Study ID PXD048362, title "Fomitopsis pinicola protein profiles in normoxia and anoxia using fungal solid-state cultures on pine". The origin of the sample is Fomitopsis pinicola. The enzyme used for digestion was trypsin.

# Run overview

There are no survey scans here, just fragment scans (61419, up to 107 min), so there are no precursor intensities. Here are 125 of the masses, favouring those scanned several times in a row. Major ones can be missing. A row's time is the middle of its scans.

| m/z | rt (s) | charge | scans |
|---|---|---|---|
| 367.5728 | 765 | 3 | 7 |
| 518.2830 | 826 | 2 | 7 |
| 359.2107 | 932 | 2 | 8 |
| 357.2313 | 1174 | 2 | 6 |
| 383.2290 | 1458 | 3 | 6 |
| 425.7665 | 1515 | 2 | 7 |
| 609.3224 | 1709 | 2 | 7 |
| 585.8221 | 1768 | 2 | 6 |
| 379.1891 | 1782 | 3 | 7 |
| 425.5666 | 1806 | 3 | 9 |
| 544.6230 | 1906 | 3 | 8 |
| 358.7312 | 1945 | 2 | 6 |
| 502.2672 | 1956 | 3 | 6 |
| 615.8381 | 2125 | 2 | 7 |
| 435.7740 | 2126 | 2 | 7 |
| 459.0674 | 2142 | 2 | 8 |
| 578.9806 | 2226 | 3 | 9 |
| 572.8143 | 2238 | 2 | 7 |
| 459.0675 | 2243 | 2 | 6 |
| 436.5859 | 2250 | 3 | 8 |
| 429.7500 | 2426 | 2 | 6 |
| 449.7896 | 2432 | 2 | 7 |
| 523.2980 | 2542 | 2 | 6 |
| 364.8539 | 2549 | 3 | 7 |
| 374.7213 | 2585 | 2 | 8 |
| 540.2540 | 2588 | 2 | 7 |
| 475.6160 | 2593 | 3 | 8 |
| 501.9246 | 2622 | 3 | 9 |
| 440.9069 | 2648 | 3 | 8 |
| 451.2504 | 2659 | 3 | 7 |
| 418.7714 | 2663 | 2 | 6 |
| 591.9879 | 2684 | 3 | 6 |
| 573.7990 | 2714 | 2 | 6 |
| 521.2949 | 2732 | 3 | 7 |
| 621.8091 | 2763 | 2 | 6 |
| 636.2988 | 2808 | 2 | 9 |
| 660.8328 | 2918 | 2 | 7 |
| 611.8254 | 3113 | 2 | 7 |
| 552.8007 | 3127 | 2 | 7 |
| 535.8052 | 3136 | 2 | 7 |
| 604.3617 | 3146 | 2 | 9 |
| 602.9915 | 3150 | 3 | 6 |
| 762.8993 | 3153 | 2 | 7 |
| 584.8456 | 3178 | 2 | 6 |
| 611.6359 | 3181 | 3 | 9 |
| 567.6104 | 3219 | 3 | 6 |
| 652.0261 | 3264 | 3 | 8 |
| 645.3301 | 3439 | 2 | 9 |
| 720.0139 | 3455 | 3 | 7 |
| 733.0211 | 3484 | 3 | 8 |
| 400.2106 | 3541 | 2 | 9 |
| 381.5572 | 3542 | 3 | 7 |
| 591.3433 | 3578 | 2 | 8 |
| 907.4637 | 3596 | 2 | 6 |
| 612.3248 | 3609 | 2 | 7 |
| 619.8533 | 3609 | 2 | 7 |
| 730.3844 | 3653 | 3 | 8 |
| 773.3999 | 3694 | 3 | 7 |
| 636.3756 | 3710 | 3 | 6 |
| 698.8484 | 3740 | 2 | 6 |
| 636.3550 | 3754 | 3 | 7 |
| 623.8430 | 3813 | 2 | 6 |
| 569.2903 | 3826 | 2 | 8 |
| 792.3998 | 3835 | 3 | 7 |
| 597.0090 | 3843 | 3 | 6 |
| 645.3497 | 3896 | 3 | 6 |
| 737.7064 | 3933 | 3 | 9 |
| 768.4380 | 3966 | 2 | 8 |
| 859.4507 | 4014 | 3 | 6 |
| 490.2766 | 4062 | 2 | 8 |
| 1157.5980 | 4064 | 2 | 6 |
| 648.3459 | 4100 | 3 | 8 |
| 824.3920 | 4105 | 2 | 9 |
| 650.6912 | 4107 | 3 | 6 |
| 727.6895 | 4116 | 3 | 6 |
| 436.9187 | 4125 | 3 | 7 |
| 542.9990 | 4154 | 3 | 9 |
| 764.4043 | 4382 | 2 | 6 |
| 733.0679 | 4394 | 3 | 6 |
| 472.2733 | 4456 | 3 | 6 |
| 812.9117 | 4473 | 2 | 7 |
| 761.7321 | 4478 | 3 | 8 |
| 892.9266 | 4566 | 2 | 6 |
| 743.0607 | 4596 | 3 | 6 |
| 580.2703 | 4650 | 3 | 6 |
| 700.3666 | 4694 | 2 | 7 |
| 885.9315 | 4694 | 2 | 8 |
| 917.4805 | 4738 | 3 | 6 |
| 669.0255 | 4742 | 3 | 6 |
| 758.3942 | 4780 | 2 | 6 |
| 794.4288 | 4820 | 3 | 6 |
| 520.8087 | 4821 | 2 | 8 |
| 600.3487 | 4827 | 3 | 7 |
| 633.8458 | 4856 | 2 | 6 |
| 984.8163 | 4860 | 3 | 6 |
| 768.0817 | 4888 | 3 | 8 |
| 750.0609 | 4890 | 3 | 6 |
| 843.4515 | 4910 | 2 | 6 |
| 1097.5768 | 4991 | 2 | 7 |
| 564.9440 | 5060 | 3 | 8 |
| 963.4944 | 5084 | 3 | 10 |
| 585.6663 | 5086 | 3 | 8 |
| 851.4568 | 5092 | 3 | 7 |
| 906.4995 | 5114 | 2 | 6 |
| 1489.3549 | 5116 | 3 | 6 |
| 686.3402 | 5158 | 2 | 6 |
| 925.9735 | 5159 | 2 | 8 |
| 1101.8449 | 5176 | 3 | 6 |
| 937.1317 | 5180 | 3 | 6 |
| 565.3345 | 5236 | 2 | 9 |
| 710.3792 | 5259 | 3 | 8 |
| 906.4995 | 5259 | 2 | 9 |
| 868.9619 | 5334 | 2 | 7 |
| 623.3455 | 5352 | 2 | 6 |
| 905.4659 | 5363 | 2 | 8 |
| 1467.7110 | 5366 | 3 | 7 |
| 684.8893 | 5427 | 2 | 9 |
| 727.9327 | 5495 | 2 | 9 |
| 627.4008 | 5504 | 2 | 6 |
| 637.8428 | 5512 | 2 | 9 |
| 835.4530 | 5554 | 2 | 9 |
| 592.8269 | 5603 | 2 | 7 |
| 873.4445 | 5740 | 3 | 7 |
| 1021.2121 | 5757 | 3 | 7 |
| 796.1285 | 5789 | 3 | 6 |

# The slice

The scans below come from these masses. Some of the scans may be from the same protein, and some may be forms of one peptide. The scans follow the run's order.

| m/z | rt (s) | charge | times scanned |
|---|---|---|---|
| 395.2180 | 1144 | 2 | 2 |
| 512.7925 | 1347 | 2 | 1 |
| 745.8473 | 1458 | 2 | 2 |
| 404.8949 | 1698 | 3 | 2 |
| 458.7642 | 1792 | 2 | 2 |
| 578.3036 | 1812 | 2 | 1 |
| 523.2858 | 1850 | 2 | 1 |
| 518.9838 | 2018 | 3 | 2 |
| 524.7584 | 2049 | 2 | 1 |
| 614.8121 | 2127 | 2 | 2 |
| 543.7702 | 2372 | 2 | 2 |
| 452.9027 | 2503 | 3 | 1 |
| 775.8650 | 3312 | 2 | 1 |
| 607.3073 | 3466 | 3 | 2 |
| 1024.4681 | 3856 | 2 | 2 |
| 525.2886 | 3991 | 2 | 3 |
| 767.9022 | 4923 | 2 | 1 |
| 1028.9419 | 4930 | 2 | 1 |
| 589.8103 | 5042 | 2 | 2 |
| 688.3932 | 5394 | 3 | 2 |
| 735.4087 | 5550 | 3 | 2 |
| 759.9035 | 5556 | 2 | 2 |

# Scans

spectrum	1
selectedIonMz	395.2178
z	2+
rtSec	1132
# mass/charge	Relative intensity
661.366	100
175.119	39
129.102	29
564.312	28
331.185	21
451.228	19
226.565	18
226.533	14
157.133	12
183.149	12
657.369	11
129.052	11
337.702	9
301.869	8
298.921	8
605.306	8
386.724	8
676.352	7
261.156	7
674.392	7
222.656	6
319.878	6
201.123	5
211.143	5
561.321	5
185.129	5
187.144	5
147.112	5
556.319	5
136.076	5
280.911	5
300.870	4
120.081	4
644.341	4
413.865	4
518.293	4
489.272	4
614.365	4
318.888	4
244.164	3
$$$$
Possible sequences: {"LAC(cam)ALGGK": "90%"}
Source protein: TOG domain-containing protein (FOMPIDRAFT_1025633, S8FB72, Fomitopsis schrenkii)
Marked peaks: [(129.102, "y1-H2O"), (147.112, "y1"), (157.133, "a2"), (185.129, "b2"), (261.156, "y3"), (605.306, "y6"), (676.352, "y7")]

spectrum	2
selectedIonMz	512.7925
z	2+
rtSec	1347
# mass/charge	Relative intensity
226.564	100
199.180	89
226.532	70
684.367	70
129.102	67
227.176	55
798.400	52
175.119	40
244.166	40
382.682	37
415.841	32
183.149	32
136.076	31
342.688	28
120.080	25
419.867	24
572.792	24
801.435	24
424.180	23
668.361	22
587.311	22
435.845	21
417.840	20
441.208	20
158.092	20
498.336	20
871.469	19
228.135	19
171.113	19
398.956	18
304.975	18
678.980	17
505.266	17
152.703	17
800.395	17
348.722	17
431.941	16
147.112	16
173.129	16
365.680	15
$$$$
Possible sequences: {"LLNPSAANPK": "99%"}
Source protein: TOG domain-containing protein (FOMPIDRAFT_1025633, S8FB72, Fomitopsis schrenkii)
Marked peaks: [(129.102, "y1-H2O"), (147.112, "y1"), (199.180, "a2"), (227.176, "b2"), (244.166, "y2"), (342.688, "y7(2+)"), (441.208, "PSAAN internal"), (587.311, "y6"), (684.367, "y7"), (798.400, "y8")]

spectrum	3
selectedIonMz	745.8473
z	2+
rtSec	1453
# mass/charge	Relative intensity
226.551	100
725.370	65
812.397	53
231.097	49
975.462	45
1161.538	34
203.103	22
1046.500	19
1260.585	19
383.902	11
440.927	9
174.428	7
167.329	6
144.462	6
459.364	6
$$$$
Possible sequences: {"TEVDAYSPGQGNPR": "90%"}
Source protein: Eukaryotic translation initiation factor 3 subunit D (FOMPIDRAFT_97722, S8E0R4, Fomitopsis schrenkii)
Marked peaks: [(203.103, "a2"), (231.097, "b2"), (725.370, "y7"), (812.397, "y8"), (975.462, "y9"), (1046.500, "y10"), (1161.538, "y11"), (1260.585, "y12")]

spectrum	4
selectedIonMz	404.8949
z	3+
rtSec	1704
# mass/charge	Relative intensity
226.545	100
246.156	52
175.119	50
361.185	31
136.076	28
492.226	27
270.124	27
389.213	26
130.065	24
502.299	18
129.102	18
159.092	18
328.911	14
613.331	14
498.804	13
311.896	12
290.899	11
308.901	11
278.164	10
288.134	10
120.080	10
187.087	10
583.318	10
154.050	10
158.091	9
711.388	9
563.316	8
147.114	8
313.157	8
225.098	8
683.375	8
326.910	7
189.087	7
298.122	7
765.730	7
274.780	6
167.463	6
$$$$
Possible sequences: {"SERPLQLVDR": "99%"}
Source protein: Eukaryotic translation initiation factor 3 subunit D (FOMPIDRAFT_97722, S8E0R4, Fomitopsis schrenkii)
Marked peaks: [(158.091, "y1-NH3"), (175.119, "y1"), (189.087, "a2"), (389.213, "y3"), (498.804, "y8(2+)"), (502.299, "y4"), (563.316, "y9(2+)"), (583.318, "b5"), (613.331, "y5-NH3"), (711.388, "b6")]

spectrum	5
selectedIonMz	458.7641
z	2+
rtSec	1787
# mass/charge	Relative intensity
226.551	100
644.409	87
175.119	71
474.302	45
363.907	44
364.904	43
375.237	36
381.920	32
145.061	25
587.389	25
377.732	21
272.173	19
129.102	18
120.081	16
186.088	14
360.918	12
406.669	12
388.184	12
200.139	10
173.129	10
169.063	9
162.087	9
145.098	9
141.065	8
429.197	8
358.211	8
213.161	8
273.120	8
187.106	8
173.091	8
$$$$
Possible sequences: {"SGQGLVSIR": "99%"}
Source protein: Eukaryotic translation initiation factor 3 subunit D (FOMPIDRAFT_97722, S8E0R4, Fomitopsis schrenkii)
Marked peaks: [(145.061, "b2"), (175.119, "y1"), (186.088, "GQ internal"), (187.106, "VS internal"), (213.161, "LV internal"), (273.120, "b3"), (358.211, "y3-NH3"), (375.237, "y3"), (377.732, "y7-H2O(2+)"), (474.302, "y4"), (587.389, "y5"), (644.409, "y6")]

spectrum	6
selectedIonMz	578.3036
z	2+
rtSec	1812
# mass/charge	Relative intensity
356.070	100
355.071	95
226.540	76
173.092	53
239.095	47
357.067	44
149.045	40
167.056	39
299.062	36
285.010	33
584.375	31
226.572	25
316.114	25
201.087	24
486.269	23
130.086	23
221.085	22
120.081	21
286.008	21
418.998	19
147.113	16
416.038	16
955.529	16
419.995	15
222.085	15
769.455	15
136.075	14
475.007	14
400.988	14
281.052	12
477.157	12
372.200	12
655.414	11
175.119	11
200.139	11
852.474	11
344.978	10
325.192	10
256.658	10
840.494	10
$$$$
Possible sequences: {"AEDANAPINIK": "99%"}
Source protein: Ubiquitin-like domain-containing protein (FOMPIDRAFT_1025191, S8FF04, Fomitopsis schrenkii)
Marked peaks: [(130.086, "y1-NH3"), (147.113, "y1"), (173.092, "a2"), (201.087, "b2"), (316.114, "b3"), (584.375, "y5"), (655.414, "y6"), (769.455, "y7"), (840.494, "y8"), (955.529, "y9")]

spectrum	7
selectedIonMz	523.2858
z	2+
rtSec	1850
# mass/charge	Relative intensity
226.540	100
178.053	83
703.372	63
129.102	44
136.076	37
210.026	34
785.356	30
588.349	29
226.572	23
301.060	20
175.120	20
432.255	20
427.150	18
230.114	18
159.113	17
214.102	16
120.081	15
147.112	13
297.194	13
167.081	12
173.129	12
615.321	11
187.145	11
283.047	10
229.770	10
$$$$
Possible sequences: {"AGTIDGVVTGR": "90%"}
Source protein: Exocyst complex protein EXO70 (FOMPIDRAFT_1110953, S8ESC1, Fomitopsis schrenkii)
Marked peaks: [(175.120, "y1"), (230.114, "b3"), (432.255, "y4"), (588.349, "y6"), (703.372, "y7")]

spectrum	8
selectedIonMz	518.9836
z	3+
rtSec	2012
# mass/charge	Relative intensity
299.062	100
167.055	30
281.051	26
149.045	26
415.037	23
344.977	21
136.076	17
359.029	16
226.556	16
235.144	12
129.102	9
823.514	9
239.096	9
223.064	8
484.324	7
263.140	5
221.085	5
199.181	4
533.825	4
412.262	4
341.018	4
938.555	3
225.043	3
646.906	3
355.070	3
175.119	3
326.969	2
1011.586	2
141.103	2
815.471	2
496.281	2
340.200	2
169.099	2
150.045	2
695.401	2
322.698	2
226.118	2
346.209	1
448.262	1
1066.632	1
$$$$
Possible sequences: {"YVLIKDPNKPVLR": "99%"}
Source protein: Eukaryotic translation initiation factor 3 subunit D (FOMPIDRAFT_97722, S8E0R4, Fomitopsis schrenkii)
Marked peaks: [(136.076, "Y immonium"), (175.119, "y1"), (235.144, "a2"), (263.140, "b2"), (412.262, "y7(2+)"), (484.324, "y4"), (533.825, "y9(2+)"), (646.906, "y11(2+)"), (823.514, "y7"), (938.555, "y8"), (1066.632, "y9")]

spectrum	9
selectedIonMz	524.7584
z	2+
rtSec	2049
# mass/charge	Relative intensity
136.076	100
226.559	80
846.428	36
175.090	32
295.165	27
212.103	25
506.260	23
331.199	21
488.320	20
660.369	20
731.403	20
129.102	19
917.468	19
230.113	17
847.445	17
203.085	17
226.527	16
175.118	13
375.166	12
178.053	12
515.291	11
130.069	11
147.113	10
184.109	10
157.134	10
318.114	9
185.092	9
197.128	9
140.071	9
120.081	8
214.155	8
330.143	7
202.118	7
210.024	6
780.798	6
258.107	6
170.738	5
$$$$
Possible sequences: {"MADAGDVLTR": "99%"}
Source protein: TOG domain-containing protein (FOMPIDRAFT_1025633, S8FB72, Fomitopsis schrenkii)
Marked peaks: [(175.090, "a2"), (175.118, "y1"), (203.085, "b2"), (258.107, "ADA internal"), (318.114, "b3"), (488.320, "y4"), (660.369, "y6"), (731.403, "y7"), (846.428, "y8"), (917.468, "y9")]

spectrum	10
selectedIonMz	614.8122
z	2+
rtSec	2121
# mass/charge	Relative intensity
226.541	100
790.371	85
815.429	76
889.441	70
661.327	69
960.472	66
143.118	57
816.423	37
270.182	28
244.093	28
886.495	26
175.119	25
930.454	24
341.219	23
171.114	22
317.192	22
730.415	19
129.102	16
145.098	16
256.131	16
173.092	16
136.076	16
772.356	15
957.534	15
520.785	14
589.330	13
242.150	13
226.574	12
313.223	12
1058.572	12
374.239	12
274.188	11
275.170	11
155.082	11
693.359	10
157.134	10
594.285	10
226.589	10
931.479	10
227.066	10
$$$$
Possible sequences: {"GLQDPESVEVR": "99%"}
Source protein: TOG domain-containing protein (FOMPIDRAFT_1025633, S8FB72, Fomitopsis schrenkii)
Marked peaks: [(143.118, "a2"), (171.114, "b2"), (175.119, "y1"), (274.188, "y2"), (589.330, "y5"), (815.429, "y7"), (930.454, "y8")]

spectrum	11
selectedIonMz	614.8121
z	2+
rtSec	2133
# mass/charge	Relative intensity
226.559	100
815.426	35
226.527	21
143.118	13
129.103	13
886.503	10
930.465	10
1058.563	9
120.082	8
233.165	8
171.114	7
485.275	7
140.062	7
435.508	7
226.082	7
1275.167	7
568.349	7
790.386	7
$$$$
The same precursor as scan 10 and at about the same time. The peaks in common include that scan's b2, y7 and y8.
Possible sequences: {"GLQDPESVEVR": "90%"}
Source protein: TOG domain-containing protein (FOMPIDRAFT_1025633, S8FB72, Fomitopsis schrenkii)
Marked peaks: [(143.118, "a2"), (171.114, "b2"), (485.275, "y4-NH3"), (815.426, "y7"), (930.465, "y8")]

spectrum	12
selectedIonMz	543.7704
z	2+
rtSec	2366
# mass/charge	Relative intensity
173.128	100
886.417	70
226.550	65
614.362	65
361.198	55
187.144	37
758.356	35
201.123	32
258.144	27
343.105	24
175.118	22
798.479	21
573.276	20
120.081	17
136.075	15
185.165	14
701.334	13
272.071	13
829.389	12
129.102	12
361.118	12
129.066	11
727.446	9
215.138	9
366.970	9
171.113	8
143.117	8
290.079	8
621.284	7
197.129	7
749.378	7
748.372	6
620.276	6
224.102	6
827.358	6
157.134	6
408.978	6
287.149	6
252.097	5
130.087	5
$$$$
Possible sequences: {"SLGAGGAPDWR": "99%"}
Source protein: Eukaryotic translation initiation factor 3 subunit D (FOMPIDRAFT_97722, S8E0R4, Fomitopsis schrenkii)
Marked peaks: [(129.066, "GA internal"), (143.117, "LG-CO internal"), (171.113, "LG internal"), (173.128, "a2"), (175.118, "y1"), (201.123, "b2"), (258.144, "b3"), (361.198, "y2"), (573.276, "y4"), (701.334, "y6"), (758.356, "y7"), (829.389, "y8"), (886.417, "y9")]

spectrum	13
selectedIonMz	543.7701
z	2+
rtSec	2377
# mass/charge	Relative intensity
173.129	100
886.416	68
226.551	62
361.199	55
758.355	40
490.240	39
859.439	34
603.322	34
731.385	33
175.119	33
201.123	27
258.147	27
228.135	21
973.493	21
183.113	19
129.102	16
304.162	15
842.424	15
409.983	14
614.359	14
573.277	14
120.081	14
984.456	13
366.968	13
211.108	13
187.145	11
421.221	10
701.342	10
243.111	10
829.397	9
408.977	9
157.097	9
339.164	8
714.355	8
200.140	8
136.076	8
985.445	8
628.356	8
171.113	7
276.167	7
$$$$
The same precursor as scan 12 and at about the same time. Recurring here: scan 12's b3, y1, y2, y4, y6, y7, y8 and y9.
Possible sequences: {"SLGAGGAPDWR": "99%"}
Source protein: Eukaryotic translation initiation factor 3 subunit D (FOMPIDRAFT_97722, S8E0R4, Fomitopsis schrenkii)
Marked peaks: [(171.113, "LG internal"), (173.129, "a2"), (175.119, "y1"), (183.113, "b2-H2O"), (201.123, "b2"), (243.111, "GAGG internal"), (258.147, "b3"), (361.199, "y2"), (573.277, "y4"), (701.342, "y6"), (758.355, "y7"), (829.397, "y8"), (886.416, "y9")]
Probably mixed in: LNQQLWER (2+), giving b2 228.135, y2 304.162, y3 490.240, y4 603.322, y5 731.385, y6 859.439

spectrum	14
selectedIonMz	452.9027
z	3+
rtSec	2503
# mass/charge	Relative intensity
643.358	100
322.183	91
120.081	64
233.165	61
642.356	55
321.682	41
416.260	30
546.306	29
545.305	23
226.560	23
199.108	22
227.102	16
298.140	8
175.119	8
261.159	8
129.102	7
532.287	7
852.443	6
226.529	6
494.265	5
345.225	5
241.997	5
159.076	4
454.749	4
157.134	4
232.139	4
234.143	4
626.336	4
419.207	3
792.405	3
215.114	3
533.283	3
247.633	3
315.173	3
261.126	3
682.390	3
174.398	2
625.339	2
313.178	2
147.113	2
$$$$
Possible sequences: {"FRDIPYAPYSK": "99%"}
Source protein: Eukaryotic translation initiation factor 3 subunit D (FOMPIDRAFT_97722, S8E0R4, Fomitopsis schrenkii)
Marked peaks: [(120.081, "F immonium"), (129.102, "y1-H2O"), (147.113, "y1"), (199.108, "y3(2+)"), (234.143, "y2"), (247.633, "y4(2+)"), (315.173, "b5(2+)"), (419.207, "b3"), (494.265, "y4"), (532.287, "b4"), (792.405, "b6")]
Probably mixed in: FLPEAIGR (2+), giving y1 175.119, y2 232.139, b2 261.159, y3 345.225, y4 416.260, y5 545.305, y6 642.356

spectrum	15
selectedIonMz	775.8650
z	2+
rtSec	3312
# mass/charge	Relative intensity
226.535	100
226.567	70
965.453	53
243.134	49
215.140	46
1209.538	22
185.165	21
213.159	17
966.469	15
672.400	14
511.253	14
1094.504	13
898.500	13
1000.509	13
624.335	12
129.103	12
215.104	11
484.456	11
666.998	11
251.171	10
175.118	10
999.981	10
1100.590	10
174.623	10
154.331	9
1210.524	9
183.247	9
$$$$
Possible sequences: {"LEVDEPEDLGSYGK": "90%"}
Source protein: Eukaryotic translation initiation factor 3 subunit D (FOMPIDRAFT_97722, S8E0R4, Fomitopsis schrenkii)
Marked peaks: [(129.103, "y1-H2O"), (215.140, "a2"), (243.134, "b2"), (511.253, "y5"), (624.335, "y6"), (965.453, "y9"), (1094.504, "y10"), (1209.538, "y11")]

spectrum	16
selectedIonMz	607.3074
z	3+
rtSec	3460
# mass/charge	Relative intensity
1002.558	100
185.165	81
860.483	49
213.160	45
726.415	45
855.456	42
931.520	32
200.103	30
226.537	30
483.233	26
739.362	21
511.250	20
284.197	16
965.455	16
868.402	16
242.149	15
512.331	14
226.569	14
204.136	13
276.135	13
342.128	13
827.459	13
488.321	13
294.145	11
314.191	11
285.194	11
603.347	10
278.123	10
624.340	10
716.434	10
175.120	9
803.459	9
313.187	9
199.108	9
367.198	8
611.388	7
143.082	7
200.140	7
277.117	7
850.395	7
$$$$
Compared with scan 15, this peptide measures about 269.18 Da heavier. Recurring here: scan 15's y5, y6 and y9.
Possible sequences: {"LRLEVDEPEDLGSYGK": "99%"}
Source protein: Eukaryotic translation initiation factor 3 subunit D (FOMPIDRAFT_97722, S8E0R4, Fomitopsis schrenkii)
Marked peaks: [(204.136, "y2"), (342.128, "DEP internal"), (367.198, "y3"), (483.233, "y9(2+)"), (511.250, "y5"), (611.388, "b5"), (624.340, "y6"), (726.415, "b6"), (739.362, "y7"), (827.459, "a7"), (850.395, "y8-H2O"), (855.456, "b7"), (868.402, "y8"), (965.455, "y9")]
Probably mixed in: LVAAGSLDTIVR (2+), giving y1 175.120, b2 213.160, b3 284.197, y4 488.321, y5 603.347, y6 716.434, y7 803.459, y8 860.483, y9 931.520, y10 1002.558

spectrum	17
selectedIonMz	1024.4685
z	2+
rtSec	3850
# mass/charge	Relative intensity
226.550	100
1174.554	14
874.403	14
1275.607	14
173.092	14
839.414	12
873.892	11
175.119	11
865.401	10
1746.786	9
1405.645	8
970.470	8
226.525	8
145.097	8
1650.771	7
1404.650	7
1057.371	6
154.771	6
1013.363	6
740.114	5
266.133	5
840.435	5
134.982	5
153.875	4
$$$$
Possible sequences: {"TAEPSGTETGFMTEYVATR": "90%"}
Source protein: Mitogen-activated protein kinase (FOMPIDRAFT_1166875, S8F5X1, Fomitopsis schrenkii)
Marked peaks: [(145.097, "a2"), (173.092, "b2"), (175.119, "y1"), (839.414, "y7"), (865.401, "y16-NH3(2+)"), (873.892, "y16(2+)"), (970.470, "y8"), (1174.554, "y10"), (1275.607, "y11"), (1404.650, "y12"), (1405.645, "y12+i"), (1746.786, "y16")]

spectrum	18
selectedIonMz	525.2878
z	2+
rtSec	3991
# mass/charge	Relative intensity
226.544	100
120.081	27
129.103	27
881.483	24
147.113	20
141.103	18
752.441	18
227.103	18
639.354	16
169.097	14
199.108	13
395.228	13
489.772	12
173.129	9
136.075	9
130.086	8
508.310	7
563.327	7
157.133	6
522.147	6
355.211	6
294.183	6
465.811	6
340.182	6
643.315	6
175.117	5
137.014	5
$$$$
Possible sequences: {"APEIMLTFK": "99%"}
Source protein: Mitogen-activated protein kinase (FOMPIDRAFT_1166875, S8F5X1, Fomitopsis schrenkii)
Marked peaks: [(120.081, "F immonium"), (129.103, "y1-H2O"), (130.086, "y1-NH3"), (141.103, "a2"), (147.113, "y1"), (169.097, "b2"), (199.108, "PE-CO internal"), (227.103, "PE internal"), (294.183, "y2"), (395.228, "y3"), (489.772, "y8(2+)"), (508.310, "y4"), (639.354, "y5"), (752.441, "y6"), (881.483, "y7")]

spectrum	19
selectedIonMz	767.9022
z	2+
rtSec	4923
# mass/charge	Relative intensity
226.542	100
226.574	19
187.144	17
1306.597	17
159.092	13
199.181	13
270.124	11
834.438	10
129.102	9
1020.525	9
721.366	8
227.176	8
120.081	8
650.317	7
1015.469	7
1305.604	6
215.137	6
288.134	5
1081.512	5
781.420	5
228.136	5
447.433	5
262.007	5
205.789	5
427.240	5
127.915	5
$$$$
Possible sequences: {"WTVQSVLAGADLM(ox)K": "90%"}
Source protein: Eukaryotic translation initiation factor 3 subunit D (FOMPIDRAFT_97722, S8E0R4, Fomitopsis schrenkii)
Marked peaks: [(129.102, "y1-H2O"), (159.092, "W immonium"), (270.124, "b2-H2O"), (288.134, "b2"), (650.317, "y6"), (834.438, "y8")]

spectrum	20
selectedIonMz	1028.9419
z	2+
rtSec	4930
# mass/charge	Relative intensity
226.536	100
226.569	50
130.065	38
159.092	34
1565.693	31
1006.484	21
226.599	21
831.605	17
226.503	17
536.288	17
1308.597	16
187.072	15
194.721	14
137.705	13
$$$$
Possible sequences: {"DLGLHLGQGDADDEEWTEG": "60%"}
Source protein: TOG domain-containing protein (FOMPIDRAFT_1025633, S8FB72, Fomitopsis schrenkii), if the peptide is right
Marked peaks: [(159.092, "W immonium"), (187.072, "y2-H2O"), (536.288, "b5"), (1006.484, "b10"), (1565.693, "b15")]

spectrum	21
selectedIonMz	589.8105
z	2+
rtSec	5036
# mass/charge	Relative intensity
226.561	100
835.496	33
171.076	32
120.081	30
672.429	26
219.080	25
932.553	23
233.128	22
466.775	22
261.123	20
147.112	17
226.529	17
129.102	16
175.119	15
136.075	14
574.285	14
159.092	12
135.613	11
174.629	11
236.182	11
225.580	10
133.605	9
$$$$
Possible sequences: none found

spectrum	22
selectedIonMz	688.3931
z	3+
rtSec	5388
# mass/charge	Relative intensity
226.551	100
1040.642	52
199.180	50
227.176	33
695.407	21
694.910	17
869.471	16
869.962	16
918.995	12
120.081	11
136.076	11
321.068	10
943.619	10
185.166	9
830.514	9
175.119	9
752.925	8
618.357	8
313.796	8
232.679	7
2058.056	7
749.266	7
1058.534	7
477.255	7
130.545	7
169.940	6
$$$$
Possible sequences: {"LLVSFDPNHPLLVAVSSVR": "90%"}
Source protein: TOG domain-containing protein (FOMPIDRAFT_1025633, S8FB72, Fomitopsis schrenkii)
Marked peaks: [(120.081, "F immonium"), (175.119, "y1"), (199.180, "a2"), (227.176, "b2"), (618.357, "y6"), (694.910, "y13(2+)"), (695.407, "y13(2+)+i"), (830.514, "y8"), (869.471, "y16(2+)"), (918.995, "y17(2+)"), (1040.642, "y10")]

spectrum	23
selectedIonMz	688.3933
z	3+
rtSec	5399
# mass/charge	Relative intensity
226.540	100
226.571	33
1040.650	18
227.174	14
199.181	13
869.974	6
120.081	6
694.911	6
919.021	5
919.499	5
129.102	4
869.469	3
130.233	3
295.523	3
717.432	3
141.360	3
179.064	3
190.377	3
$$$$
The same precursor as scan 22 and at about the same time. The peaks in common include that scan's b2, y10, y13(2+) and y16(2+).
Possible sequences: {"LLVSFDPNHPLLVAVSSVR": "90%"}
Source protein: TOG domain-containing protein (FOMPIDRAFT_1025633, S8FB72, Fomitopsis schrenkii)
Marked peaks: [(120.081, "F immonium"), (199.181, "a2"), (227.174, "b2"), (694.911, "y13(2+)"), (717.432, "y7"), (869.469, "y16(2+)"), (869.974, "y16(2+)+i"), (1040.650, "y10")]

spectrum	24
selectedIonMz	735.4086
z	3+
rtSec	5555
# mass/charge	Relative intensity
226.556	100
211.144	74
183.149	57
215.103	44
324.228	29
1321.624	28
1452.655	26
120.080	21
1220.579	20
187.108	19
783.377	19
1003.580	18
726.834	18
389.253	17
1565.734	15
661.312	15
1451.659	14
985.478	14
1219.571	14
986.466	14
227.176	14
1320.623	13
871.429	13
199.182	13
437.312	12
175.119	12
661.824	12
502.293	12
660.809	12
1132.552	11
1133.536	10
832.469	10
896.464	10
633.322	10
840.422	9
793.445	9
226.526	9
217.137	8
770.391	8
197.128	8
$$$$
Possible sequences: {"KPFAQLFPNASPLAVDFLTK": "60%"}
Source protein: Mitogen-activated protein kinase (FOMPIDRAFT_1166875, S8F5X1, Fomitopsis schrenkii), if the peptide is right
Marked peaks: [(120.080, "F immonium"), (502.293, "y9(2+)"), (793.445, "y7"), (832.469, "b7"), (1003.580, "y9")]
Probably mixed in: VDVPLILMTSFNTHEDTLR (3+), giving y1 175.119, b2 215.103, y3 389.253, y5 633.322, y7 871.429, y10 1219.571, y11 1320.623, y12 1451.659

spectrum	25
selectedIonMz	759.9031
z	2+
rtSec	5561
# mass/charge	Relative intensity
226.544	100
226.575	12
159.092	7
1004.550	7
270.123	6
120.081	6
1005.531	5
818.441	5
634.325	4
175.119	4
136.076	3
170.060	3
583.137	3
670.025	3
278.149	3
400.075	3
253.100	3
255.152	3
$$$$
Possible sequences: {"WTVQSVLAGADLMK": "90%"}
Source protein: Eukaryotic translation initiation factor 3 subunit D (FOMPIDRAFT_97722, S8E0R4, Fomitopsis schrenkii)
Marked peaks: [(159.092, "W immonium"), (270.123, "b2-H2O"), (278.149, "y2"), (634.325, "y6"), (818.441, "y8"), (1004.550, "y10")]

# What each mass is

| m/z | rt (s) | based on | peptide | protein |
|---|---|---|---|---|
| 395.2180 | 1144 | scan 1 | LAC(cam)ALGGK | TOG domain-containing protein (S8FB72) |
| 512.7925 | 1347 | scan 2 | LLNPSAANPK | TOG domain-containing protein (S8FB72) |
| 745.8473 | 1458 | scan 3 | TEVDAYSPGQGNPR | Eukaryotic translation initiation factor 3 subunit D (S8E0R4) |
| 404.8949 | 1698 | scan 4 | SERPLQLVDR | Eukaryotic translation initiation factor 3 subunit D (S8E0R4) |
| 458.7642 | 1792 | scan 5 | SGQGLVSIR | Eukaryotic translation initiation factor 3 subunit D (S8E0R4) |
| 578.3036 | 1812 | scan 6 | AEDANAPINIK | Ubiquitin-like domain-containing protein (S8FF04) |
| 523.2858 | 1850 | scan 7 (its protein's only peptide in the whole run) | AGTIDGVVTGR | Exocyst complex protein EXO70 (S8ESC1) (rests on one peptide) |
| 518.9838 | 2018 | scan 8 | YVLIKDPNKPVLR | Eukaryotic translation initiation factor 3 subunit D (S8E0R4) |
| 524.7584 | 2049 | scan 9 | MADAGDVLTR | TOG domain-containing protein (S8FB72) |
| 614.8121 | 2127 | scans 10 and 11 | GLQDPESVEVR | TOG domain-containing protein (S8FB72) |
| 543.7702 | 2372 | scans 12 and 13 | SLGAGGAPDWR | Eukaryotic translation initiation factor 3 subunit D (S8E0R4) |
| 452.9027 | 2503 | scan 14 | FRDIPYAPYSK | Eukaryotic translation initiation factor 3 subunit D (S8E0R4) |
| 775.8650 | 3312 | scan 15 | LEVDEPEDLGSYGK | Eukaryotic translation initiation factor 3 subunit D (S8E0R4) |
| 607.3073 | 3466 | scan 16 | LRLEVDEPEDLGSYGK | Eukaryotic translation initiation factor 3 subunit D (S8E0R4) |
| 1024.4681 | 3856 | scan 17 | TAEPSGTETGFMTEYVATR | Mitogen-activated protein kinase (S8F5X1) |
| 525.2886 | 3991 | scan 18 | APEIMLTFK | Mitogen-activated protein kinase (S8F5X1) |
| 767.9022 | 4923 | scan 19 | WTVQSVLAGADLM(ox)K | Eukaryotic translation initiation factor 3 subunit D (S8E0R4) |
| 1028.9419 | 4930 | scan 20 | DLGLHLGQGDADDEEWTEG (uncertain) | TOG domain-containing protein (S8FB72), if the peptide is right |
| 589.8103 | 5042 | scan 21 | unassigned | - |
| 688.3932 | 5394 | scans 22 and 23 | LLVSFDPNHPLLVAVSSVR | TOG domain-containing protein (S8FB72) |
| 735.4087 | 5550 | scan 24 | KPFAQLFPNASPLAVDFLTK (uncertain) | Mitogen-activated protein kinase (S8F5X1), if the peptide is right |
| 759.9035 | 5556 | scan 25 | WTVQSVLAGADLMK | Eukaryotic translation initiation factor 3 subunit D (S8E0R4) |

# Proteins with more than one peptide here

- Scans 1, 2, 9, 10, 11, 22 and 23: 5 peptides of TOG domain-containing protein (FOMPIDRAFT_1025633, S8FB72, Fomitopsis schrenkii). These scans cover residues 145-154, 183-193, 393-400, 538-547 and 882-900 of its 919 residues. Scan 20 may belong here too.
- Scans 3, 4, 5, 8, 12, 13, 14, 15, 16, 19 and 25: 9 peptides of Eukaryotic translation initiation factor 3 subunit D (FOMPIDRAFT_97722, S8E0R4, Fomitopsis schrenkii). These scans cover residues 30-40, 196-211, 226-235, 410-432, 441-451, 476-489 and 547-559 of its 587 residues.
- Scans 17 and 18: 2 peptides of Mitogen-activated protein kinase (FOMPIDRAFT_1166875, S8F5X1, Fomitopsis schrenkii). These scans cover residues 193-211 and 215-223 of its 384 residues. Scan 24 may belong here too.